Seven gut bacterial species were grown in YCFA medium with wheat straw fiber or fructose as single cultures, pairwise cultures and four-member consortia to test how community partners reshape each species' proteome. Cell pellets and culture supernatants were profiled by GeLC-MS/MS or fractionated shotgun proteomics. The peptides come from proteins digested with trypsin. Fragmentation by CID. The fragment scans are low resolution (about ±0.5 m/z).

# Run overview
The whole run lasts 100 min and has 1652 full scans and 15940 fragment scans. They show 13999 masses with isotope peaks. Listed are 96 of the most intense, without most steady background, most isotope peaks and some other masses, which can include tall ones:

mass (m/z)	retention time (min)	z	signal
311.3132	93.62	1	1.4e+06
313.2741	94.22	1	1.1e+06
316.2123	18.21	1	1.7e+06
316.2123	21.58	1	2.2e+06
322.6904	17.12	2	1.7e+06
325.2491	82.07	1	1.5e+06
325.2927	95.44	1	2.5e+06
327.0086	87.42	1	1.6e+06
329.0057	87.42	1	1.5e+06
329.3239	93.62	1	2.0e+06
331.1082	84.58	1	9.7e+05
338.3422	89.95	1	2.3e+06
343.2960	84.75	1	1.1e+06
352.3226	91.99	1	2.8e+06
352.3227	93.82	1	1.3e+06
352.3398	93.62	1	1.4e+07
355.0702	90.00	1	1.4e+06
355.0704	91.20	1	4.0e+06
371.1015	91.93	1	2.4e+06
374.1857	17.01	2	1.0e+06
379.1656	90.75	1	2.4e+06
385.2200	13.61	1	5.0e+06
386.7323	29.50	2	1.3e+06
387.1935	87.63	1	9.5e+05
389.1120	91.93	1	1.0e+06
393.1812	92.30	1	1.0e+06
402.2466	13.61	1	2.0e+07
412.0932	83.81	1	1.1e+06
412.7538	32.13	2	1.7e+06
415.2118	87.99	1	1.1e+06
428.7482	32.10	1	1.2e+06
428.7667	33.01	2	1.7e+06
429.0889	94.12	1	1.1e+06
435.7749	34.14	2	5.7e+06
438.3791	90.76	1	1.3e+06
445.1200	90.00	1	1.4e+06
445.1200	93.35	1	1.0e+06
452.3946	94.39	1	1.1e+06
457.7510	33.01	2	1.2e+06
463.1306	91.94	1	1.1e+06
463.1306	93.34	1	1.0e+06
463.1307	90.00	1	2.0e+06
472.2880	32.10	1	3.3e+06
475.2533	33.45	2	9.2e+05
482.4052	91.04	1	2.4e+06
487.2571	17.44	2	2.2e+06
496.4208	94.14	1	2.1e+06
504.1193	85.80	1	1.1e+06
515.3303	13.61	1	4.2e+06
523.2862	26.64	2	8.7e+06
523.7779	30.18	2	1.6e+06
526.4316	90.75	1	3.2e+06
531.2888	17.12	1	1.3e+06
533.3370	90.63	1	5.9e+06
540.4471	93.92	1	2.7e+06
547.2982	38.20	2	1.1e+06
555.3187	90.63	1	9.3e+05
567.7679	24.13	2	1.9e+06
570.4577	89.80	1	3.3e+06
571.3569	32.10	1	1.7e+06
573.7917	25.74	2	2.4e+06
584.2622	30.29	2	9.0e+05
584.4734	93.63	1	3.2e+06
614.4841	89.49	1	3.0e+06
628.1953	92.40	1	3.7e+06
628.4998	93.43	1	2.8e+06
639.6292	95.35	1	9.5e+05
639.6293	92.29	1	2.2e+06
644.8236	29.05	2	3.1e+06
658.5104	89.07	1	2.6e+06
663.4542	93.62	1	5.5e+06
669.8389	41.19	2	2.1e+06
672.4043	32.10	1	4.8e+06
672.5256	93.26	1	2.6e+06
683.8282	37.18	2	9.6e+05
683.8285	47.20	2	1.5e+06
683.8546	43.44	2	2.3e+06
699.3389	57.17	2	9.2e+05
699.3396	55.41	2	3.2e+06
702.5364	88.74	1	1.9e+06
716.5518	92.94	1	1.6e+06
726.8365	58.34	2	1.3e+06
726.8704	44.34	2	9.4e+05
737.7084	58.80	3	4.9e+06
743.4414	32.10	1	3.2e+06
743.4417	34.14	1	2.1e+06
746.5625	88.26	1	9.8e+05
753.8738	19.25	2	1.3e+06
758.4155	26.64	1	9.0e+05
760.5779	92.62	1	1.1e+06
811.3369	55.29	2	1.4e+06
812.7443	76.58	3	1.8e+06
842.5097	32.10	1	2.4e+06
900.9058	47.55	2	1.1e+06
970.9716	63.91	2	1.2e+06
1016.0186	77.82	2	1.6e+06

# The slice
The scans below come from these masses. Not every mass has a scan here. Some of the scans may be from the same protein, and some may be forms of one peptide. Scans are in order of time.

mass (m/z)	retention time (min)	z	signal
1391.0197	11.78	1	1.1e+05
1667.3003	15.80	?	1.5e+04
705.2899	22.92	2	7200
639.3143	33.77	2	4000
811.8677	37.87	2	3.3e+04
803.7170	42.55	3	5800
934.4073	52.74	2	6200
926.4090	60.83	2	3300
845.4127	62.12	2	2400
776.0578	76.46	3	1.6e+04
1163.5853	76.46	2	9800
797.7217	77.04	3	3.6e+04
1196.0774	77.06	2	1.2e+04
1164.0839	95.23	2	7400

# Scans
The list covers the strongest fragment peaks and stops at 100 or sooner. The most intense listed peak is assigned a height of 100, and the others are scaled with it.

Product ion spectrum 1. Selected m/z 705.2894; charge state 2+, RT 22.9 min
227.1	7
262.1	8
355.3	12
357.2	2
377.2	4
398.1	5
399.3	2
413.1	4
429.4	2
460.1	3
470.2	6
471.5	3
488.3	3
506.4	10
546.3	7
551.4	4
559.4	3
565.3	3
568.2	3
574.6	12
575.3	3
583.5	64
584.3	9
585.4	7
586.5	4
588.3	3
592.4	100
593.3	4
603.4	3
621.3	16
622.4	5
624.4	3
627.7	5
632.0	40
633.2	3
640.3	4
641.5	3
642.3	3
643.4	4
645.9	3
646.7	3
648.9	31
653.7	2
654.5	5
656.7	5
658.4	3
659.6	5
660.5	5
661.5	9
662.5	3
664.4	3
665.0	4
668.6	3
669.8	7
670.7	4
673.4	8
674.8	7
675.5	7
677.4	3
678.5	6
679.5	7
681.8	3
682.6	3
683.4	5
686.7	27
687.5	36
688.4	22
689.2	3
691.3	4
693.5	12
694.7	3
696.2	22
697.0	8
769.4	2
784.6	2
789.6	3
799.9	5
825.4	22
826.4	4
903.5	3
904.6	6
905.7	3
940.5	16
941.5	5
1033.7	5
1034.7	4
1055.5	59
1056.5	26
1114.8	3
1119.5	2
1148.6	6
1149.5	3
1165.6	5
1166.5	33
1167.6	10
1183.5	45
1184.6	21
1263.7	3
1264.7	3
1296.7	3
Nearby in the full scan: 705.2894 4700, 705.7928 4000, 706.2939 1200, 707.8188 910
Identified fragments:
  262.1 y(2) +DK
  377.2 y(3) +D
  506.4 y(4) +E
  621.3 y(5) +D
  825.4 y(7) +GM[+15.9949]
  940.5 y(8) +D
  1055.5 y(9) +D
  1183.5 y(10) +Q
  592.4 y(10)++
  1296.7 y(11) +I
  648.9 y(11)++
  227.1 b(2) +II
  355.3 b(3) +Q
  470.2 b(4) +D
  642.3 b(6) +DG
  904.6 b(8) +M[+15.9949]D
  1148.6 b(10) +ED
  1263.7 b(11) +D
  488.3 y(4)-H2O
  603.4 y(5)-H2O
  1166.5 y(10)-NH3
  583.5 y(10)-H2O++
  568.2 b(5)-NH3
  624.4 b(6)-H2O
  696.2 parent-H2O++
  622.4 y(5) isotope
  826.4 y(7) isotope
  905.7 b(8) isotope
  941.5 y(8) isotope
  1056.5 y(9) isotope
  1149.5 b(10) isotope
  1167.6 y(10)-NH3 isotope
  1184.6 y(10) isotope
  1264.7 b(11) isotope
Matches:
* IIQDDGM[+15.9949]DEDDK	high, 99%
Protein: Uncharacterized membrane protein YesL (SAMN02745229_02819, A0A1M5ZY00, Butyrivibrio fibrisolvens)

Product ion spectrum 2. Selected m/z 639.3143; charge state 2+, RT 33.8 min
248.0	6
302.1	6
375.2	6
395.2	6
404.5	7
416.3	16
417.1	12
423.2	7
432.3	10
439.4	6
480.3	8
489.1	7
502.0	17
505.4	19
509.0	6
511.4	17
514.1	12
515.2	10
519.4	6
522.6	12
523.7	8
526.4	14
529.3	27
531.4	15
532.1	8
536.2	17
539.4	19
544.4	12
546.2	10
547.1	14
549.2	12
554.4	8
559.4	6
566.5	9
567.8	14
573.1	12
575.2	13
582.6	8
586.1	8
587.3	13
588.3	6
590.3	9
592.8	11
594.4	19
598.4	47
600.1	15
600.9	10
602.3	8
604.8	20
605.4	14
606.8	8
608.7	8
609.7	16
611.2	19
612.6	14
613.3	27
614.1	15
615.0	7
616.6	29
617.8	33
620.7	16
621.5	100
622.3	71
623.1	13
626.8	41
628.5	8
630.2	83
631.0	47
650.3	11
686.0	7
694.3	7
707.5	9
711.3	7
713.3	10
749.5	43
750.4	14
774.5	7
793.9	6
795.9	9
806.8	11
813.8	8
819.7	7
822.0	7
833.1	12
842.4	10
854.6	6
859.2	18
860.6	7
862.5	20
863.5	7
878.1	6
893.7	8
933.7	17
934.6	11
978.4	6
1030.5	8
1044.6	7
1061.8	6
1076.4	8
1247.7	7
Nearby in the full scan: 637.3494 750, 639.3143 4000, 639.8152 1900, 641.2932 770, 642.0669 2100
Identified fragments:
  505.4 y(5)
  749.5 y(7) +DE
  375.2 y(7)++
  862.5 y(8) +L
  933.7 y(9) +A
  531.4 y(10)++ +Q
  416.3 b(4)
  529.3 b(5) +L
  1030.5 b(10)
  1044.6 y(10)-NH3
  511.4 b(5)-H2O
  630.2 parent-H2O++
  750.4 y(7) isotope
  863.5 y(8) isotope
  934.6 y(9) isotope
Matches:
* DTQALDETGVTK	high, 98%
Protein: Cobalamin biosynthesis protein CobD (cobD, A0A1M5Z3M6, Butyrivibrio fibrisolvens)

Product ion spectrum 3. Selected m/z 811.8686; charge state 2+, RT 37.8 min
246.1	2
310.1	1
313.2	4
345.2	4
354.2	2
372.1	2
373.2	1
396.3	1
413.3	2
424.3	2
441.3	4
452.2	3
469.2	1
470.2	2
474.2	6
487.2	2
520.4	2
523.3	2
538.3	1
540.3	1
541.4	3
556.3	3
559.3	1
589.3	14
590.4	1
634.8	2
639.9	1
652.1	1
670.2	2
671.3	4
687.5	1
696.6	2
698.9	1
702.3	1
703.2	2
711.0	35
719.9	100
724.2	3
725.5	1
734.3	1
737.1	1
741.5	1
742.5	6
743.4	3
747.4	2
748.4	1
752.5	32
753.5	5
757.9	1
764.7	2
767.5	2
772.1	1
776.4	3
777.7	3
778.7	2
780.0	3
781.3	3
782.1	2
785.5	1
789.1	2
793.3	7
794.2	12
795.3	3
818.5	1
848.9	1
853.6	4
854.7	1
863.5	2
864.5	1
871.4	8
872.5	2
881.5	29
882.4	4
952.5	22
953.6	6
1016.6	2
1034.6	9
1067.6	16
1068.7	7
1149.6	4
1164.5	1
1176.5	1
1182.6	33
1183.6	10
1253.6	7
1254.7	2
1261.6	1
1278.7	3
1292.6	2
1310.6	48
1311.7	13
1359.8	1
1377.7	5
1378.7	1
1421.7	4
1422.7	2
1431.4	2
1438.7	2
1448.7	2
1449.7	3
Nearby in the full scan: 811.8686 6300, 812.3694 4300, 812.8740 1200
Identified fragments:
  345.2 y(3) +VAR
  474.2 y(4) +E
  589.3 y(5) +D
  752.5 y(6) +Y
  881.5 y(7) +E
  952.5 y(8) +A
  1067.6 y(9) +D
  1182.6 y(10) +D
  1253.6 y(11) +A
  1310.6 y(12) +G
  1438.7 y(13) +Q
  719.9 y(13)++
  776.4 y(14)++ +I
  313.2 b(3) +AIQ
  441.3 b(5) +GA
  556.3 b(6) +D
  671.3 b(7) +D
  742.5 b(8) +A
  871.4 b(9) +E
  1034.6 b(10) +Y
  1149.6 b(11) +D
  1278.7 b(12) +E
  1377.7 b(13) +V
  1448.7 b(14) +A
  863.5 y(7)-H2O
  711.0 y(13)-H2O++
  767.5 y(14)-H2O++
  413.3 a(5)
  590.4 y(5) isotope
  743.4 b(8) isotope
  753.5 y(6) isotope
  864.5 y(7)-H2O isotope
  872.5 b(9) isotope
  882.4 y(7) isotope
  953.6 y(8) isotope
  1068.7 y(9) isotope
  1183.6 y(10) isotope
  1254.7 y(11) isotope
  1311.7 y(12) isotope
  1378.7 b(13) isotope
Matches:
* AIQGADDAEYDEVAR	high, 99%
Protein: Uncharacterized membrane protein YesL (SAMN02745229_02819, A0A1M5ZY00, Butyrivibrio fibrisolvens)

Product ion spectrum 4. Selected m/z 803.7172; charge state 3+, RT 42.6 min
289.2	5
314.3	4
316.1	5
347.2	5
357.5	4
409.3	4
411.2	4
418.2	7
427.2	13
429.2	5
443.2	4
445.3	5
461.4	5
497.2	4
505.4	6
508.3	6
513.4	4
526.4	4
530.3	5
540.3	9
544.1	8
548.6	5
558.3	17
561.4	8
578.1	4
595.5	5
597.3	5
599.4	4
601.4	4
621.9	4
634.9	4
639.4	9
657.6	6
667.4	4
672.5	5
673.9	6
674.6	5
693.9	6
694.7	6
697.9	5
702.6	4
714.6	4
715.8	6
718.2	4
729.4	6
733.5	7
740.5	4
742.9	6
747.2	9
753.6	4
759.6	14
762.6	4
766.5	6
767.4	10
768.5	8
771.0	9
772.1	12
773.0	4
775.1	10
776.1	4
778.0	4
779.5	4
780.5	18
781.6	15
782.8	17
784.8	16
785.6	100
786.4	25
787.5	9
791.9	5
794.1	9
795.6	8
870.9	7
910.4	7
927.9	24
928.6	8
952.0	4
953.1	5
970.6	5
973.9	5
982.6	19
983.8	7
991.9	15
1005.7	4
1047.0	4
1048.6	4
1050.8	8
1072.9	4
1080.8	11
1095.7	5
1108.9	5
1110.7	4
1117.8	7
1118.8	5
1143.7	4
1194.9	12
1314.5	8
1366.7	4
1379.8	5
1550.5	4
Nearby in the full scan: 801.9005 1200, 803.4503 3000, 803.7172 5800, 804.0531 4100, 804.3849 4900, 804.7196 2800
Identified fragments:
  418.2 y(4)
  505.4 y(5) +S
  780.5 y(7) +M[+15.9949]Q
  982.6 y(9) +SD
  1095.7 y(10) +I
  621.9 y(11)++ +M[+15.9949]
  693.9 y(13)++ +SG
  870.9 y(16)++ +QPE
  927.9 y(17)++ +N
  991.9 y(18)++ +Q
  1048.6 y(19)++ +I
  314.3 b(3) +SIL
  427.2 b(4) +I
  1110.7 b(10)
  779.5 b(7)-H2O
  1005.7 b(9)-H2O
  983.8 y(9) isotope
Matches:
* SILIQNQPESGM[+15.9949]ISDM[+15.9949]QSTAAR	high, 99%
Protein: Putative aldouronate transport system permease protein (SAMN02745229_01000, A0A1M5WD15, Butyrivibrio fibrisolvens)

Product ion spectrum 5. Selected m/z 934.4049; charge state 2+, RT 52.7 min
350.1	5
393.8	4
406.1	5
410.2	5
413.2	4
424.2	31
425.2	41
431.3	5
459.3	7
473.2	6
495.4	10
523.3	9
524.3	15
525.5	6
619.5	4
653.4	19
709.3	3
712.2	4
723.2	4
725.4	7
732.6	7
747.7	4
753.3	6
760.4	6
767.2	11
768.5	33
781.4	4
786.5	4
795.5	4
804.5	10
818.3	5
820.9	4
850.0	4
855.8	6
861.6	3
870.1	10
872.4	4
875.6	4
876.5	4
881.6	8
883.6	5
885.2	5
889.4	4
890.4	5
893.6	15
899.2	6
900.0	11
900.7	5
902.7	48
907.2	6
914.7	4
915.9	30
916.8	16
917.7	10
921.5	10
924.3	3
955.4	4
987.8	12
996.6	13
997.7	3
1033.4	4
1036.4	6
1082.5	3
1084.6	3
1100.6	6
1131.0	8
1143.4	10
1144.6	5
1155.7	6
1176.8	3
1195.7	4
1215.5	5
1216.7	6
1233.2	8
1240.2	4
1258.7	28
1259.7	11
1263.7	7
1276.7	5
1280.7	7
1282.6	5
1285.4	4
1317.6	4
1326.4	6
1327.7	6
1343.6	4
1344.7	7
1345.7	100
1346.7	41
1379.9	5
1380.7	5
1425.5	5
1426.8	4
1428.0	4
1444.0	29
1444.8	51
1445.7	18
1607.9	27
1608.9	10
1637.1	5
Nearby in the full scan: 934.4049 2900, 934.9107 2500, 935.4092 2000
Identified fragments:
  425.2 y(3) +SYR
  524.3 y(4) +V
  653.4 y(5) +E
  768.5 y(6) +D
  881.6 y(7) +I
  996.6 y(8) +D
  1143.4 y(9) +M[+15.9949]
  1258.7 y(10) +D
  1345.7 y(11) +S
  1444.8 y(12) +V
  1607.9 y(13) +Y
  804.5 y(13)++
  424.2 b(3) +M[+15.9949]IY
  523.3 b(4) +V
  725.4 b(6) +SD
  872.4 b(7) +M[+15.9949]
  1100.6 b(9) +DI
  1215.5 b(10) +D
  1344.7 b(11) +E
  1082.5 b(9)-H2O
  495.4 a(4)
  997.7 y(8) isotope
  1259.7 y(10) isotope
  1346.7 y(11) isotope
  1445.7 y(12) isotope
  1608.9 y(13) isotope
Matches:
* M[+15.9949]IYVSDM[+15.9949]DIDEVSYR	high, 99%
Protein: Elongation factor G (SAMN02745229_02341, A0A1M5ZJ88, Butyrivibrio fibrisolvens)

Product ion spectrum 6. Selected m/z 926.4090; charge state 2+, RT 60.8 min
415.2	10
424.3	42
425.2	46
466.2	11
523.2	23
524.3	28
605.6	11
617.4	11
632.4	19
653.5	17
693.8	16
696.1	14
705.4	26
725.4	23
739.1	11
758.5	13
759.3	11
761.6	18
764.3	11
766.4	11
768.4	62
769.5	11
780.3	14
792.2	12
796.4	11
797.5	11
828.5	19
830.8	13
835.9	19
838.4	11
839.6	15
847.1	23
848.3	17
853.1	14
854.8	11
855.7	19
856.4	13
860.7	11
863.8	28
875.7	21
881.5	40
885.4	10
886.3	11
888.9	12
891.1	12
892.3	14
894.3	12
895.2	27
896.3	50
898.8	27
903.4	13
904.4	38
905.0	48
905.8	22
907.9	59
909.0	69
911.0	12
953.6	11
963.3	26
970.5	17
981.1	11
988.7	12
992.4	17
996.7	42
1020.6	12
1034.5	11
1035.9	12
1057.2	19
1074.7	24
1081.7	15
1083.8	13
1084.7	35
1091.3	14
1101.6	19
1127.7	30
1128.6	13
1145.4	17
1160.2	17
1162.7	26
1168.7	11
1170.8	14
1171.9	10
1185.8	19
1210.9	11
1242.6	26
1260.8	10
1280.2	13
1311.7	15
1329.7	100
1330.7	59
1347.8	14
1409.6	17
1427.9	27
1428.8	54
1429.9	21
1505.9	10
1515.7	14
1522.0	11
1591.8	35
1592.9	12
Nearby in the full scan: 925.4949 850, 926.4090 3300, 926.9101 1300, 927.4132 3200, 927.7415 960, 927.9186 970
Relative to scan 5, this peptide measures about 15.99 Da lighter. Shared peaks include scan 5's b(4), b(6), y(3), y(4), y(5), y(6), y(7) and y(8). Moved by the same mass: scan 5's b(7) to 856.4, b(9) to 1084.7, y(9) to 1127.7, y(10) to 1242.6, y(11) to 1329.7.
Identified fragments:
  425.2 y(3) +SYR
  524.3 y(4) +V
  653.5 y(5) +E
  768.4 y(6) +D
  881.5 y(7) +I
  996.7 y(8) +D
  1127.7 y(9) +M
  1242.6 y(10) +D
  1329.7 y(11) +S
  1428.8 y(12) +V
  1591.8 y(13) +Y
  796.4 y(13)++
  853.1 y(14)++ +I
  424.3 b(3) +M[+15.9949]IY
  523.2 b(4) +V
  725.4 b(6) +SD
  856.4 b(7) +M
  1084.7 b(9) +DI
  838.4 b(7)-H2O
  1409.6 b(12)-H2O
  769.5 y(6) isotope
  1128.6 y(9) isotope
  1330.7 y(11) isotope
  1429.9 y(12) isotope
  1592.9 y(13) isotope
Matches:
* M[+15.9949]IYVSDMDIDEVSYR	high, 99%
Protein: Elongation factor G (SAMN02745229_02341, A0A1M5ZJ88, Butyrivibrio fibrisolvens)

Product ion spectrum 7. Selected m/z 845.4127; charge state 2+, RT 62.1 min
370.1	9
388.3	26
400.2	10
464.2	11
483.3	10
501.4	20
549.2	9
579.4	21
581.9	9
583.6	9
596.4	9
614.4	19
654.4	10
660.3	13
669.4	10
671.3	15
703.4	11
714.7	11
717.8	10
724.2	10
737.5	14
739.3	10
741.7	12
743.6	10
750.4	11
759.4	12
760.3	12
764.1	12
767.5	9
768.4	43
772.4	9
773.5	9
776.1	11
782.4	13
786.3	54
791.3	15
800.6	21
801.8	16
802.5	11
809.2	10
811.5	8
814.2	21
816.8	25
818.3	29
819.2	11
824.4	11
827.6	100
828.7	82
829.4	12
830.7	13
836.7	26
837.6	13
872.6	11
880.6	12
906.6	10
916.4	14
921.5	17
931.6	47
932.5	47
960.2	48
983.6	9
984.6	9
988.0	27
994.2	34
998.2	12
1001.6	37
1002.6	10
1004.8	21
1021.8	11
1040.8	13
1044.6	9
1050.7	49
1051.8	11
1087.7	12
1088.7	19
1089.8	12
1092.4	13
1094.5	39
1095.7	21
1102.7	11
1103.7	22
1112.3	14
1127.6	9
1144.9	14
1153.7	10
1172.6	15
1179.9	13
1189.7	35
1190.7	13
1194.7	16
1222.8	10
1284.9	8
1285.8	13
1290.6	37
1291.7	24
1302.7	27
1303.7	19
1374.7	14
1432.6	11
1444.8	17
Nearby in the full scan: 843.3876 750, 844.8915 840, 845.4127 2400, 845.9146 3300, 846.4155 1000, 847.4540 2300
Identified fragments:
  614.4 y(6)
  743.6 y(7) +E
  872.6 y(8) +E
  1001.6 y(9) +E
  1102.7 y(10) +T
  1189.7 y(11) +S
  818.3 b(7)
  1444.8 b(13)
  596.4 y(6)-H2O
  983.6 y(9)-H2O
  1172.6 y(11)-NH3
  370.1 b(3)-H2O
  483.3 b(4)-H2O
  671.3 b(6)-H2O
  388.3 y(4) or b(3)
  501.4 y(5) or b(4)
  1302.7 b(11) or y(12)
  836.7 parent-H2O++
  819.2 b(7) isotope
  1002.6 y(9) isotope
  1190.7 y(11) isotope
Matches:
* EEELSTEEELLAAAR	high, 99%
Protein: Uncharacterized membrane protein YesL (SAMN02745229_02819, A0A1M5ZY00, Butyrivibrio fibrisolvens)

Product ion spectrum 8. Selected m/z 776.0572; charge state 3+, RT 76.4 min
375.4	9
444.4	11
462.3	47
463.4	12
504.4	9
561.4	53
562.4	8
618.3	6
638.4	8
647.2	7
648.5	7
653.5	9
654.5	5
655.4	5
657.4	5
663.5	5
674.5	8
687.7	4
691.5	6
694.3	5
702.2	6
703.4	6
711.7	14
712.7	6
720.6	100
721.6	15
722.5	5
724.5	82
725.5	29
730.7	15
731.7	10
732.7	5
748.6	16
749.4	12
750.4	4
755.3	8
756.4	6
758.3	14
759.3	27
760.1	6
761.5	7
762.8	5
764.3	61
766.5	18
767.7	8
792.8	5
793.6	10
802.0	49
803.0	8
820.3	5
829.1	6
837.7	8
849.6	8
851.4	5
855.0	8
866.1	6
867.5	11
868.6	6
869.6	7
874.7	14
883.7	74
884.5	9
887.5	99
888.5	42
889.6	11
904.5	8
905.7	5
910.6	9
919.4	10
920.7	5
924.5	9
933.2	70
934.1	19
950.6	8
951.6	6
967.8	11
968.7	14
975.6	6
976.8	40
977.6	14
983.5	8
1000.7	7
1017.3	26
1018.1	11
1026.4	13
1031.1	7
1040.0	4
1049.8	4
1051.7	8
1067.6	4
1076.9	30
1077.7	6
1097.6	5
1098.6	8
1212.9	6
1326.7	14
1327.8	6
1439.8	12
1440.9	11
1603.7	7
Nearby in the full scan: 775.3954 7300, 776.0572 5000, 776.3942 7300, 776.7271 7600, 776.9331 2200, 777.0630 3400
Identified fragments:
  375.4 y(3) +VTR
  462.3 y(4) +S
  561.4 y(5) +V
  724.5 y(6) +Y
  887.5 y(7) +Y
  1000.7 y(8) +L
  730.7 y(12)++
  837.7 y(14)++ +LT
  919.4 y(15)++ +Y
  653.5 b(5)
  766.5 b(6) +L
  867.5 b(7) +T
  1097.6 b(9) +TE
  1326.7 b(11) +DN
  1439.8 b(12) +L
  720.6 b(12)++
  802.0 b(13)++ +Y
  883.7 b(14)++ +Y
  933.2 b(15)++ +V
  976.8 b(16)++ +S
  1026.4 b(17)++ +V
  1076.9 b(18)++ +T
  849.6 b(7)-H2O
  950.6 b(8)-H2O
  874.7 b(14)-H2O++
  967.8 b(16)-H2O++
  1017.3 b(17)-H2O++
  1067.6 b(18)-H2O++
  444.4 y(7)++ or y(4)-H2O
  463.4 y(4) isotope
  562.4 y(5) isotope
  654.5 b(5) isotope
  725.5 y(6) isotope
  767.7 b(6) isotope
  868.6 b(7) isotope
  888.5 y(7) isotope
  1327.8 b(11) isotope
  1440.9 b(12) isotope
Matches:
* FTLQYLTTEDNLYYVSVTR	high, 99%
Protein: Outer membrane receptor proteins, mostly Fe transport (SAMN05216462_0507, A0A1H3Y4U9, Xylanibacter ruminicola)

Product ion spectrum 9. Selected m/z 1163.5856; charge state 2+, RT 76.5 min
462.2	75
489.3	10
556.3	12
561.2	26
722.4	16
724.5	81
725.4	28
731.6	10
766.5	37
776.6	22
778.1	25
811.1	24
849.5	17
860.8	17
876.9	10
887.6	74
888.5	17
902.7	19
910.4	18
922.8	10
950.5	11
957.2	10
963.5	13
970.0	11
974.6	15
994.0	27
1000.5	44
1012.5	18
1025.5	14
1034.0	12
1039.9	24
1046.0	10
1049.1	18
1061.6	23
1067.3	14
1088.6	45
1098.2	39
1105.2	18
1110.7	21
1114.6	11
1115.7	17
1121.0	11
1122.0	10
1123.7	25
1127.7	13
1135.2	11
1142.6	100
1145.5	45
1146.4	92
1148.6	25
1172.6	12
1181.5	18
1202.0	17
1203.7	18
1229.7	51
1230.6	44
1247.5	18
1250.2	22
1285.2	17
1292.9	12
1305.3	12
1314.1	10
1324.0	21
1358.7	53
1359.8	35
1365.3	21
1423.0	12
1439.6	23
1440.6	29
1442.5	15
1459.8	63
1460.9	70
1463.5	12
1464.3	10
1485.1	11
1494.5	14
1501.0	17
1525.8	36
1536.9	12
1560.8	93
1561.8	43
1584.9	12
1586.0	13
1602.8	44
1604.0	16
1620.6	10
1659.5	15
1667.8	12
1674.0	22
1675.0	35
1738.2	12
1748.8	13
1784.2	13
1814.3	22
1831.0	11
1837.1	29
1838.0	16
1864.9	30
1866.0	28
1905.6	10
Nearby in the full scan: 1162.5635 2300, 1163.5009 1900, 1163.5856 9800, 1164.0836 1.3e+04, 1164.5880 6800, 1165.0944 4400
The same neutral mass as scan 8, at another charge and at about the same time. Shared peaks include scan 8's b(6), b(12), y(4), y(6), y(7) and y(8).
Identified fragments:
  462.2 y(4)
  724.5 y(6) +YV
  887.6 y(7) +Y
  1000.5 y(8) +L
  1114.6 y(9) +N
  1229.7 y(10) +D
  1358.7 y(11) +E
  1459.8 y(12) +T
  1560.8 y(13) +T
  1674.0 y(14) +L
  766.5 b(6)
  1439.6 b(12)
  1602.8 b(13) +Y
  1864.9 b(15) +YV
  849.5 b(7)-H2O
  950.5 b(8)-H2O
  1584.9 b(13)-H2O
  1748.8 b(14)-NH3
  725.4 y(6) isotope
  888.5 y(7) isotope
  1230.6 y(10) isotope
  1359.8 y(11) isotope
  1460.9 y(12) isotope
  1561.8 y(13) isotope
  1866.0 b(15) isotope
Matches:
* FTLQYLTTEDNLYYVSVTR	high, 99%
Protein: Outer membrane receptor proteins, mostly Fe transport (SAMN05216462_0507, A0A1H3Y4U9, Xylanibacter ruminicola)

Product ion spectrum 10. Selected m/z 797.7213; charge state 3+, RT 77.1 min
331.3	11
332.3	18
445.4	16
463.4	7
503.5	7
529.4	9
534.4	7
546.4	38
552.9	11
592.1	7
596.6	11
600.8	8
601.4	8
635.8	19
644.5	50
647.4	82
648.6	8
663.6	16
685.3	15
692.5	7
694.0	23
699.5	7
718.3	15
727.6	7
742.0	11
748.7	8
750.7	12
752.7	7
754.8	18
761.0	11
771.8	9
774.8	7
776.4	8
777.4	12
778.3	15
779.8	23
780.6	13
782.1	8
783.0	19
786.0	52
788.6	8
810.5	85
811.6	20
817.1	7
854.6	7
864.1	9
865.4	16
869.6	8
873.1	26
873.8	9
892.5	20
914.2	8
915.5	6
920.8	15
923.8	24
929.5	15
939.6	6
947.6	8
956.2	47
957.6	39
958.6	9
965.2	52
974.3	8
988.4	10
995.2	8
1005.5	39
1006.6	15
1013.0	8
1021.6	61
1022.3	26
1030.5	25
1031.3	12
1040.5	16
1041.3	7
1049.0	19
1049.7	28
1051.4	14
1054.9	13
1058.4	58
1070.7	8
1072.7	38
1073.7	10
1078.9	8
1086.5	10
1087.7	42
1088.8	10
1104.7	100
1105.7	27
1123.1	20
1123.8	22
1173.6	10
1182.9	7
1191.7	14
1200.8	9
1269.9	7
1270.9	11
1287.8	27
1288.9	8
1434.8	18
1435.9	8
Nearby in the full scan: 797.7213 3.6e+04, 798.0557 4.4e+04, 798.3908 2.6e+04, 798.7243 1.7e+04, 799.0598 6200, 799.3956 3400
Identified fragments:
  332.3 y(3) +NAK
  445.4 y(4) +L
  546.4 y(5) +T
  647.4 y(6) +T
  810.5 y(7) +Y
  957.6 y(8) +F
  1072.7 y(9) +D
  600.8 y(10)++ +Q
  1287.8 y(11) +S
  644.5 y(11)++
  694.0 y(12)++ +V
  750.7 y(13)++ +L
  929.5 y(16)++ +EDN
  965.2 y(17)++ +A
  1058.4 y(18)++ +W
  463.4 b(3) +IYW
  534.4 b(4) +A
  892.5 b(7) +EDN
  1005.5 b(8) +L
  1104.7 b(9) +V
  1191.7 b(10) +S
  596.6 b(10)++
  1434.8 b(12) +QD
  873.1 b(14)++ +FY
  923.8 b(15)++ +T
  974.3 b(16)++ +T
  1030.5 b(17)++ +L
  1087.7 b(18)++ +N
  1123.1 b(19)++ +A
  529.4 y(5)-NH3
  939.6 y(8)-H2O
  956.2 y(17)-H2O++
  1173.6 b(10)-H2O
  864.1 b(14)-H2O++
  1021.6 b(17)-H2O++
  648.6 y(6) isotope
  811.6 y(7) isotope
  958.6 y(8) isotope
  1006.6 b(8) isotope
  1073.7 y(9) isotope
  1105.7 b(9) isotope
  1288.9 y(11) isotope
  1435.9 b(12) isotope
Matches:
* IYWAEDNLVSQDFYTTLNAK	high, 99%
Protein: Outer membrane receptor proteins, mostly Fe transport (SAMN05216462_0507, A0A1H3Y4U9, Xylanibacter ruminicola)

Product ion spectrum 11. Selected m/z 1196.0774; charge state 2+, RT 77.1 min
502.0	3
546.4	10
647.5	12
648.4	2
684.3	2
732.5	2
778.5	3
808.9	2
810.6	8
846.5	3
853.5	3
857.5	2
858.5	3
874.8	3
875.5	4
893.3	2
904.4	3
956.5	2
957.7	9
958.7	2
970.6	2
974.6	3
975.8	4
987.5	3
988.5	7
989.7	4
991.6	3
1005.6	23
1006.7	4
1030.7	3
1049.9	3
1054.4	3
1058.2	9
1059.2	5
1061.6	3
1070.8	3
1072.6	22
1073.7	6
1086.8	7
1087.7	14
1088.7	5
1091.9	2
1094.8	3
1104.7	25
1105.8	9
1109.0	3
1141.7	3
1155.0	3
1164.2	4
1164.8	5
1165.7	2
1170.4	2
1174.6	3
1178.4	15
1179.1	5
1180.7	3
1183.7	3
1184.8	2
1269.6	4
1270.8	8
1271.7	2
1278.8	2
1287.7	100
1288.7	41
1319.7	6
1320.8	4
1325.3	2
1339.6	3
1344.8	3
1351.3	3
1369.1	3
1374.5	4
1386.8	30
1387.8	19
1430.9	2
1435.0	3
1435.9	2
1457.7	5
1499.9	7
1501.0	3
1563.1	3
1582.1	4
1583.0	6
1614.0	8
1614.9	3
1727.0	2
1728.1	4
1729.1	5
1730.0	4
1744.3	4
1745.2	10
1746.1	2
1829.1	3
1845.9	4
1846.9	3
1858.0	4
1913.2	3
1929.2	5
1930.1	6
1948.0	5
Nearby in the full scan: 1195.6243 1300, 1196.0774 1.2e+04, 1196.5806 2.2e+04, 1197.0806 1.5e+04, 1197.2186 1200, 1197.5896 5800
Same neutral mass as scan 10, at another charge and at about the same time. Shared peaks include that scan's b(9), y(5), y(6), y(7), y(8), y(9), y(11) and y(18)++.
Identified fragments:
  546.4 y(5)
  647.5 y(6) +T
  810.6 y(7) +Y
  957.7 y(8) +F
  1072.6 y(9) +D
  1287.7 y(11) +SQ
  1386.8 y(12) +V
  1499.9 y(13) +L
  1614.0 y(14) +N
  1729.1 y(15) +D
  1858.0 y(16) +E
  1058.2 y(18)++ +WA
  778.5 b(6)
  1005.6 b(8) +NL
  1104.7 b(9) +V
  1319.7 b(11) +SQ
  1845.9 b(15)
  1183.7 y(10)-NH3
  1270.8 y(11)-NH3
  875.5 b(7)-NH3
  987.5 b(8)-H2O
  988.5 b(8)-NH3
  1087.7 b(9)-NH3
  1174.6 b(10)-NH3
  648.4 y(6) isotope
  958.7 y(8) isotope
  989.7 b(8)-NH3 isotope
  1006.7 b(8) isotope
  1073.7 y(9) isotope
  1088.7 b(9)-NH3 isotope
  1105.8 b(9) isotope
  1184.8 y(10)-NH3 isotope
  1271.7 y(11)-NH3 isotope
  1288.7 y(11) isotope
  1320.8 b(11) isotope
  1387.8 y(12) isotope
  1501.0 y(13) isotope
  1614.9 y(14) isotope
  1730.0 y(15) isotope
  1846.9 b(15) isotope
Matches:
* IYWAEDNLVSQDFYTTLNAK	high, 99%
Protein: Outer membrane receptor proteins, mostly Fe transport (SAMN05216462_0507, A0A1H3Y4U9, Xylanibacter ruminicola)

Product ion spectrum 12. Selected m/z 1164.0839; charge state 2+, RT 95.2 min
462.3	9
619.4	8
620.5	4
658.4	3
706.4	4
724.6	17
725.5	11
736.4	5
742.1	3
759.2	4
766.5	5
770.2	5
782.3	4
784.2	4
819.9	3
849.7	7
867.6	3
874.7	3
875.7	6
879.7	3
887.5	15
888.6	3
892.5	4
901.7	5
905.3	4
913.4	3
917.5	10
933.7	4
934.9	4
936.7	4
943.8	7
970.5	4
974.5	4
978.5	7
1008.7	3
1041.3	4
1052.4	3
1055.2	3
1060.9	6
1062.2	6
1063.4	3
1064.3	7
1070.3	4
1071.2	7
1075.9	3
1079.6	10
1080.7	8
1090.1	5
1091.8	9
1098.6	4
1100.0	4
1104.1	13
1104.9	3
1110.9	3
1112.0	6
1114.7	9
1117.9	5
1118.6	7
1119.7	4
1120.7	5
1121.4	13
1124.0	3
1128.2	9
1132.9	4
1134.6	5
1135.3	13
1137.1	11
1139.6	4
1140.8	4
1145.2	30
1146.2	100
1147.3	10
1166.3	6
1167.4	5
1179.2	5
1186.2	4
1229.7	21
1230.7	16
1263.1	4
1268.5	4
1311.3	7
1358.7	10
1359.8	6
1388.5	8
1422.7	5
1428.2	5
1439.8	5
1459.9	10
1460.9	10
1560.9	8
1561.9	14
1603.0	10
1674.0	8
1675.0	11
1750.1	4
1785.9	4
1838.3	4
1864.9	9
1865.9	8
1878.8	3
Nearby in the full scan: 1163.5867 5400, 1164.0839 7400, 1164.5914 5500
Identified fragments:
  462.3 y(4)
  724.6 y(6) +YV
  887.5 y(7) +Y
  1114.7 y(9) +NL
  1229.7 y(10) +D
  1358.7 y(11) +E
  1459.9 y(12) +T
  1560.9 y(13) +T
  1674.0 y(14) +L
  1090.1 y(18)++
  766.5 b(6)
  867.6 b(7) +T
  1439.8 b(12)
  1603.0 b(13) +Y
  1864.9 b(15) +YV
  706.4 y(6)-H2O
  1079.6 b(9)-H2O
  1422.7 b(12)-NH3
  725.5 y(6) isotope
  888.6 y(7) isotope
  1080.7 b(9)-H2O isotope
  1230.7 y(10) isotope
  1359.8 y(11) isotope
  1460.9 y(12) isotope
  1865.9 b(15) isotope
Matches:
* FTLQYLTTEDNLYYVSVTR with an M+1 precursor	high, 99%
Protein: Outer membrane receptor proteins, mostly Fe transport (SAMN05216462_0507, A0A1H3Y4U9, Xylanibacter ruminicola)

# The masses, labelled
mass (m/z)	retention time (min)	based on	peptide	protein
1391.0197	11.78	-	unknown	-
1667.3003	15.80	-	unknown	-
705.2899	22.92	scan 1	IIQDDGM[+15.9949]DEDDK	Uncharacterized membrane protein YesL (A0A1M5ZY00)
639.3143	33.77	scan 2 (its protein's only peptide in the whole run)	DTQALDETGVTK	cobD (rests on one peptide)
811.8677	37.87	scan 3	AIQGADDAEYDEVAR	Uncharacterized membrane protein YesL (A0A1M5ZY00)
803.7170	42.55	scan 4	SILIQNQPESGM[+15.9949]ISDM[+15.9949]QSTAAR	Putative aldouronate transport system permease protein (A0A1M5WD15)
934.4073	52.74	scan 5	M[+15.9949]IYVSDM[+15.9949]DIDEVSYR	Elongation factor G (A0A1M5ZJ88)
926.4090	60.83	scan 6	M[+15.9949]IYVSDMDIDEVSYR	Elongation factor G (A0A1M5ZJ88)
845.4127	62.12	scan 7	EEELSTEEELLAAAR	Uncharacterized membrane protein YesL (A0A1M5ZY00)
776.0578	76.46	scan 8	FTLQYLTTEDNLYYVSVTR	Outer membrane receptor proteins, mostly Fe transport (A0A1H3Y4U9)
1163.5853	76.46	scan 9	FTLQYLTTEDNLYYVSVTR	Outer membrane receptor proteins, mostly Fe transport (A0A1H3Y4U9)
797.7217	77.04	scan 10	IYWAEDNLVSQDFYTTLNAK	Outer membrane receptor proteins, mostly Fe transport (A0A1H3Y4U9)
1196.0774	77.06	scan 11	IYWAEDNLVSQDFYTTLNAK	Outer membrane receptor proteins, mostly Fe transport (A0A1H3Y4U9)
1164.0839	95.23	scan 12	FTLQYLTTEDNLYYVSVTR with an M+1 precursor	Outer membrane receptor proteins, mostly Fe transport (A0A1H3Y4U9)

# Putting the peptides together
- Scans 1, 3 and 7: 3 peptides of Uncharacterized membrane protein YesL (SAMN02745229_02819, A0A1M5ZY00, Butyrivibrio fibrisolvens). These scans cover residues 239-280 of its 280 residues.
- Scans 8, 9, 10, 11 and 12: 2 peptides of Outer membrane receptor proteins, mostly Fe transport (SAMN05216462_0507, A0A1H3Y4U9, Xylanibacter ruminicola). These scans cover residues 455-473 and 629-648 of its 699 residues.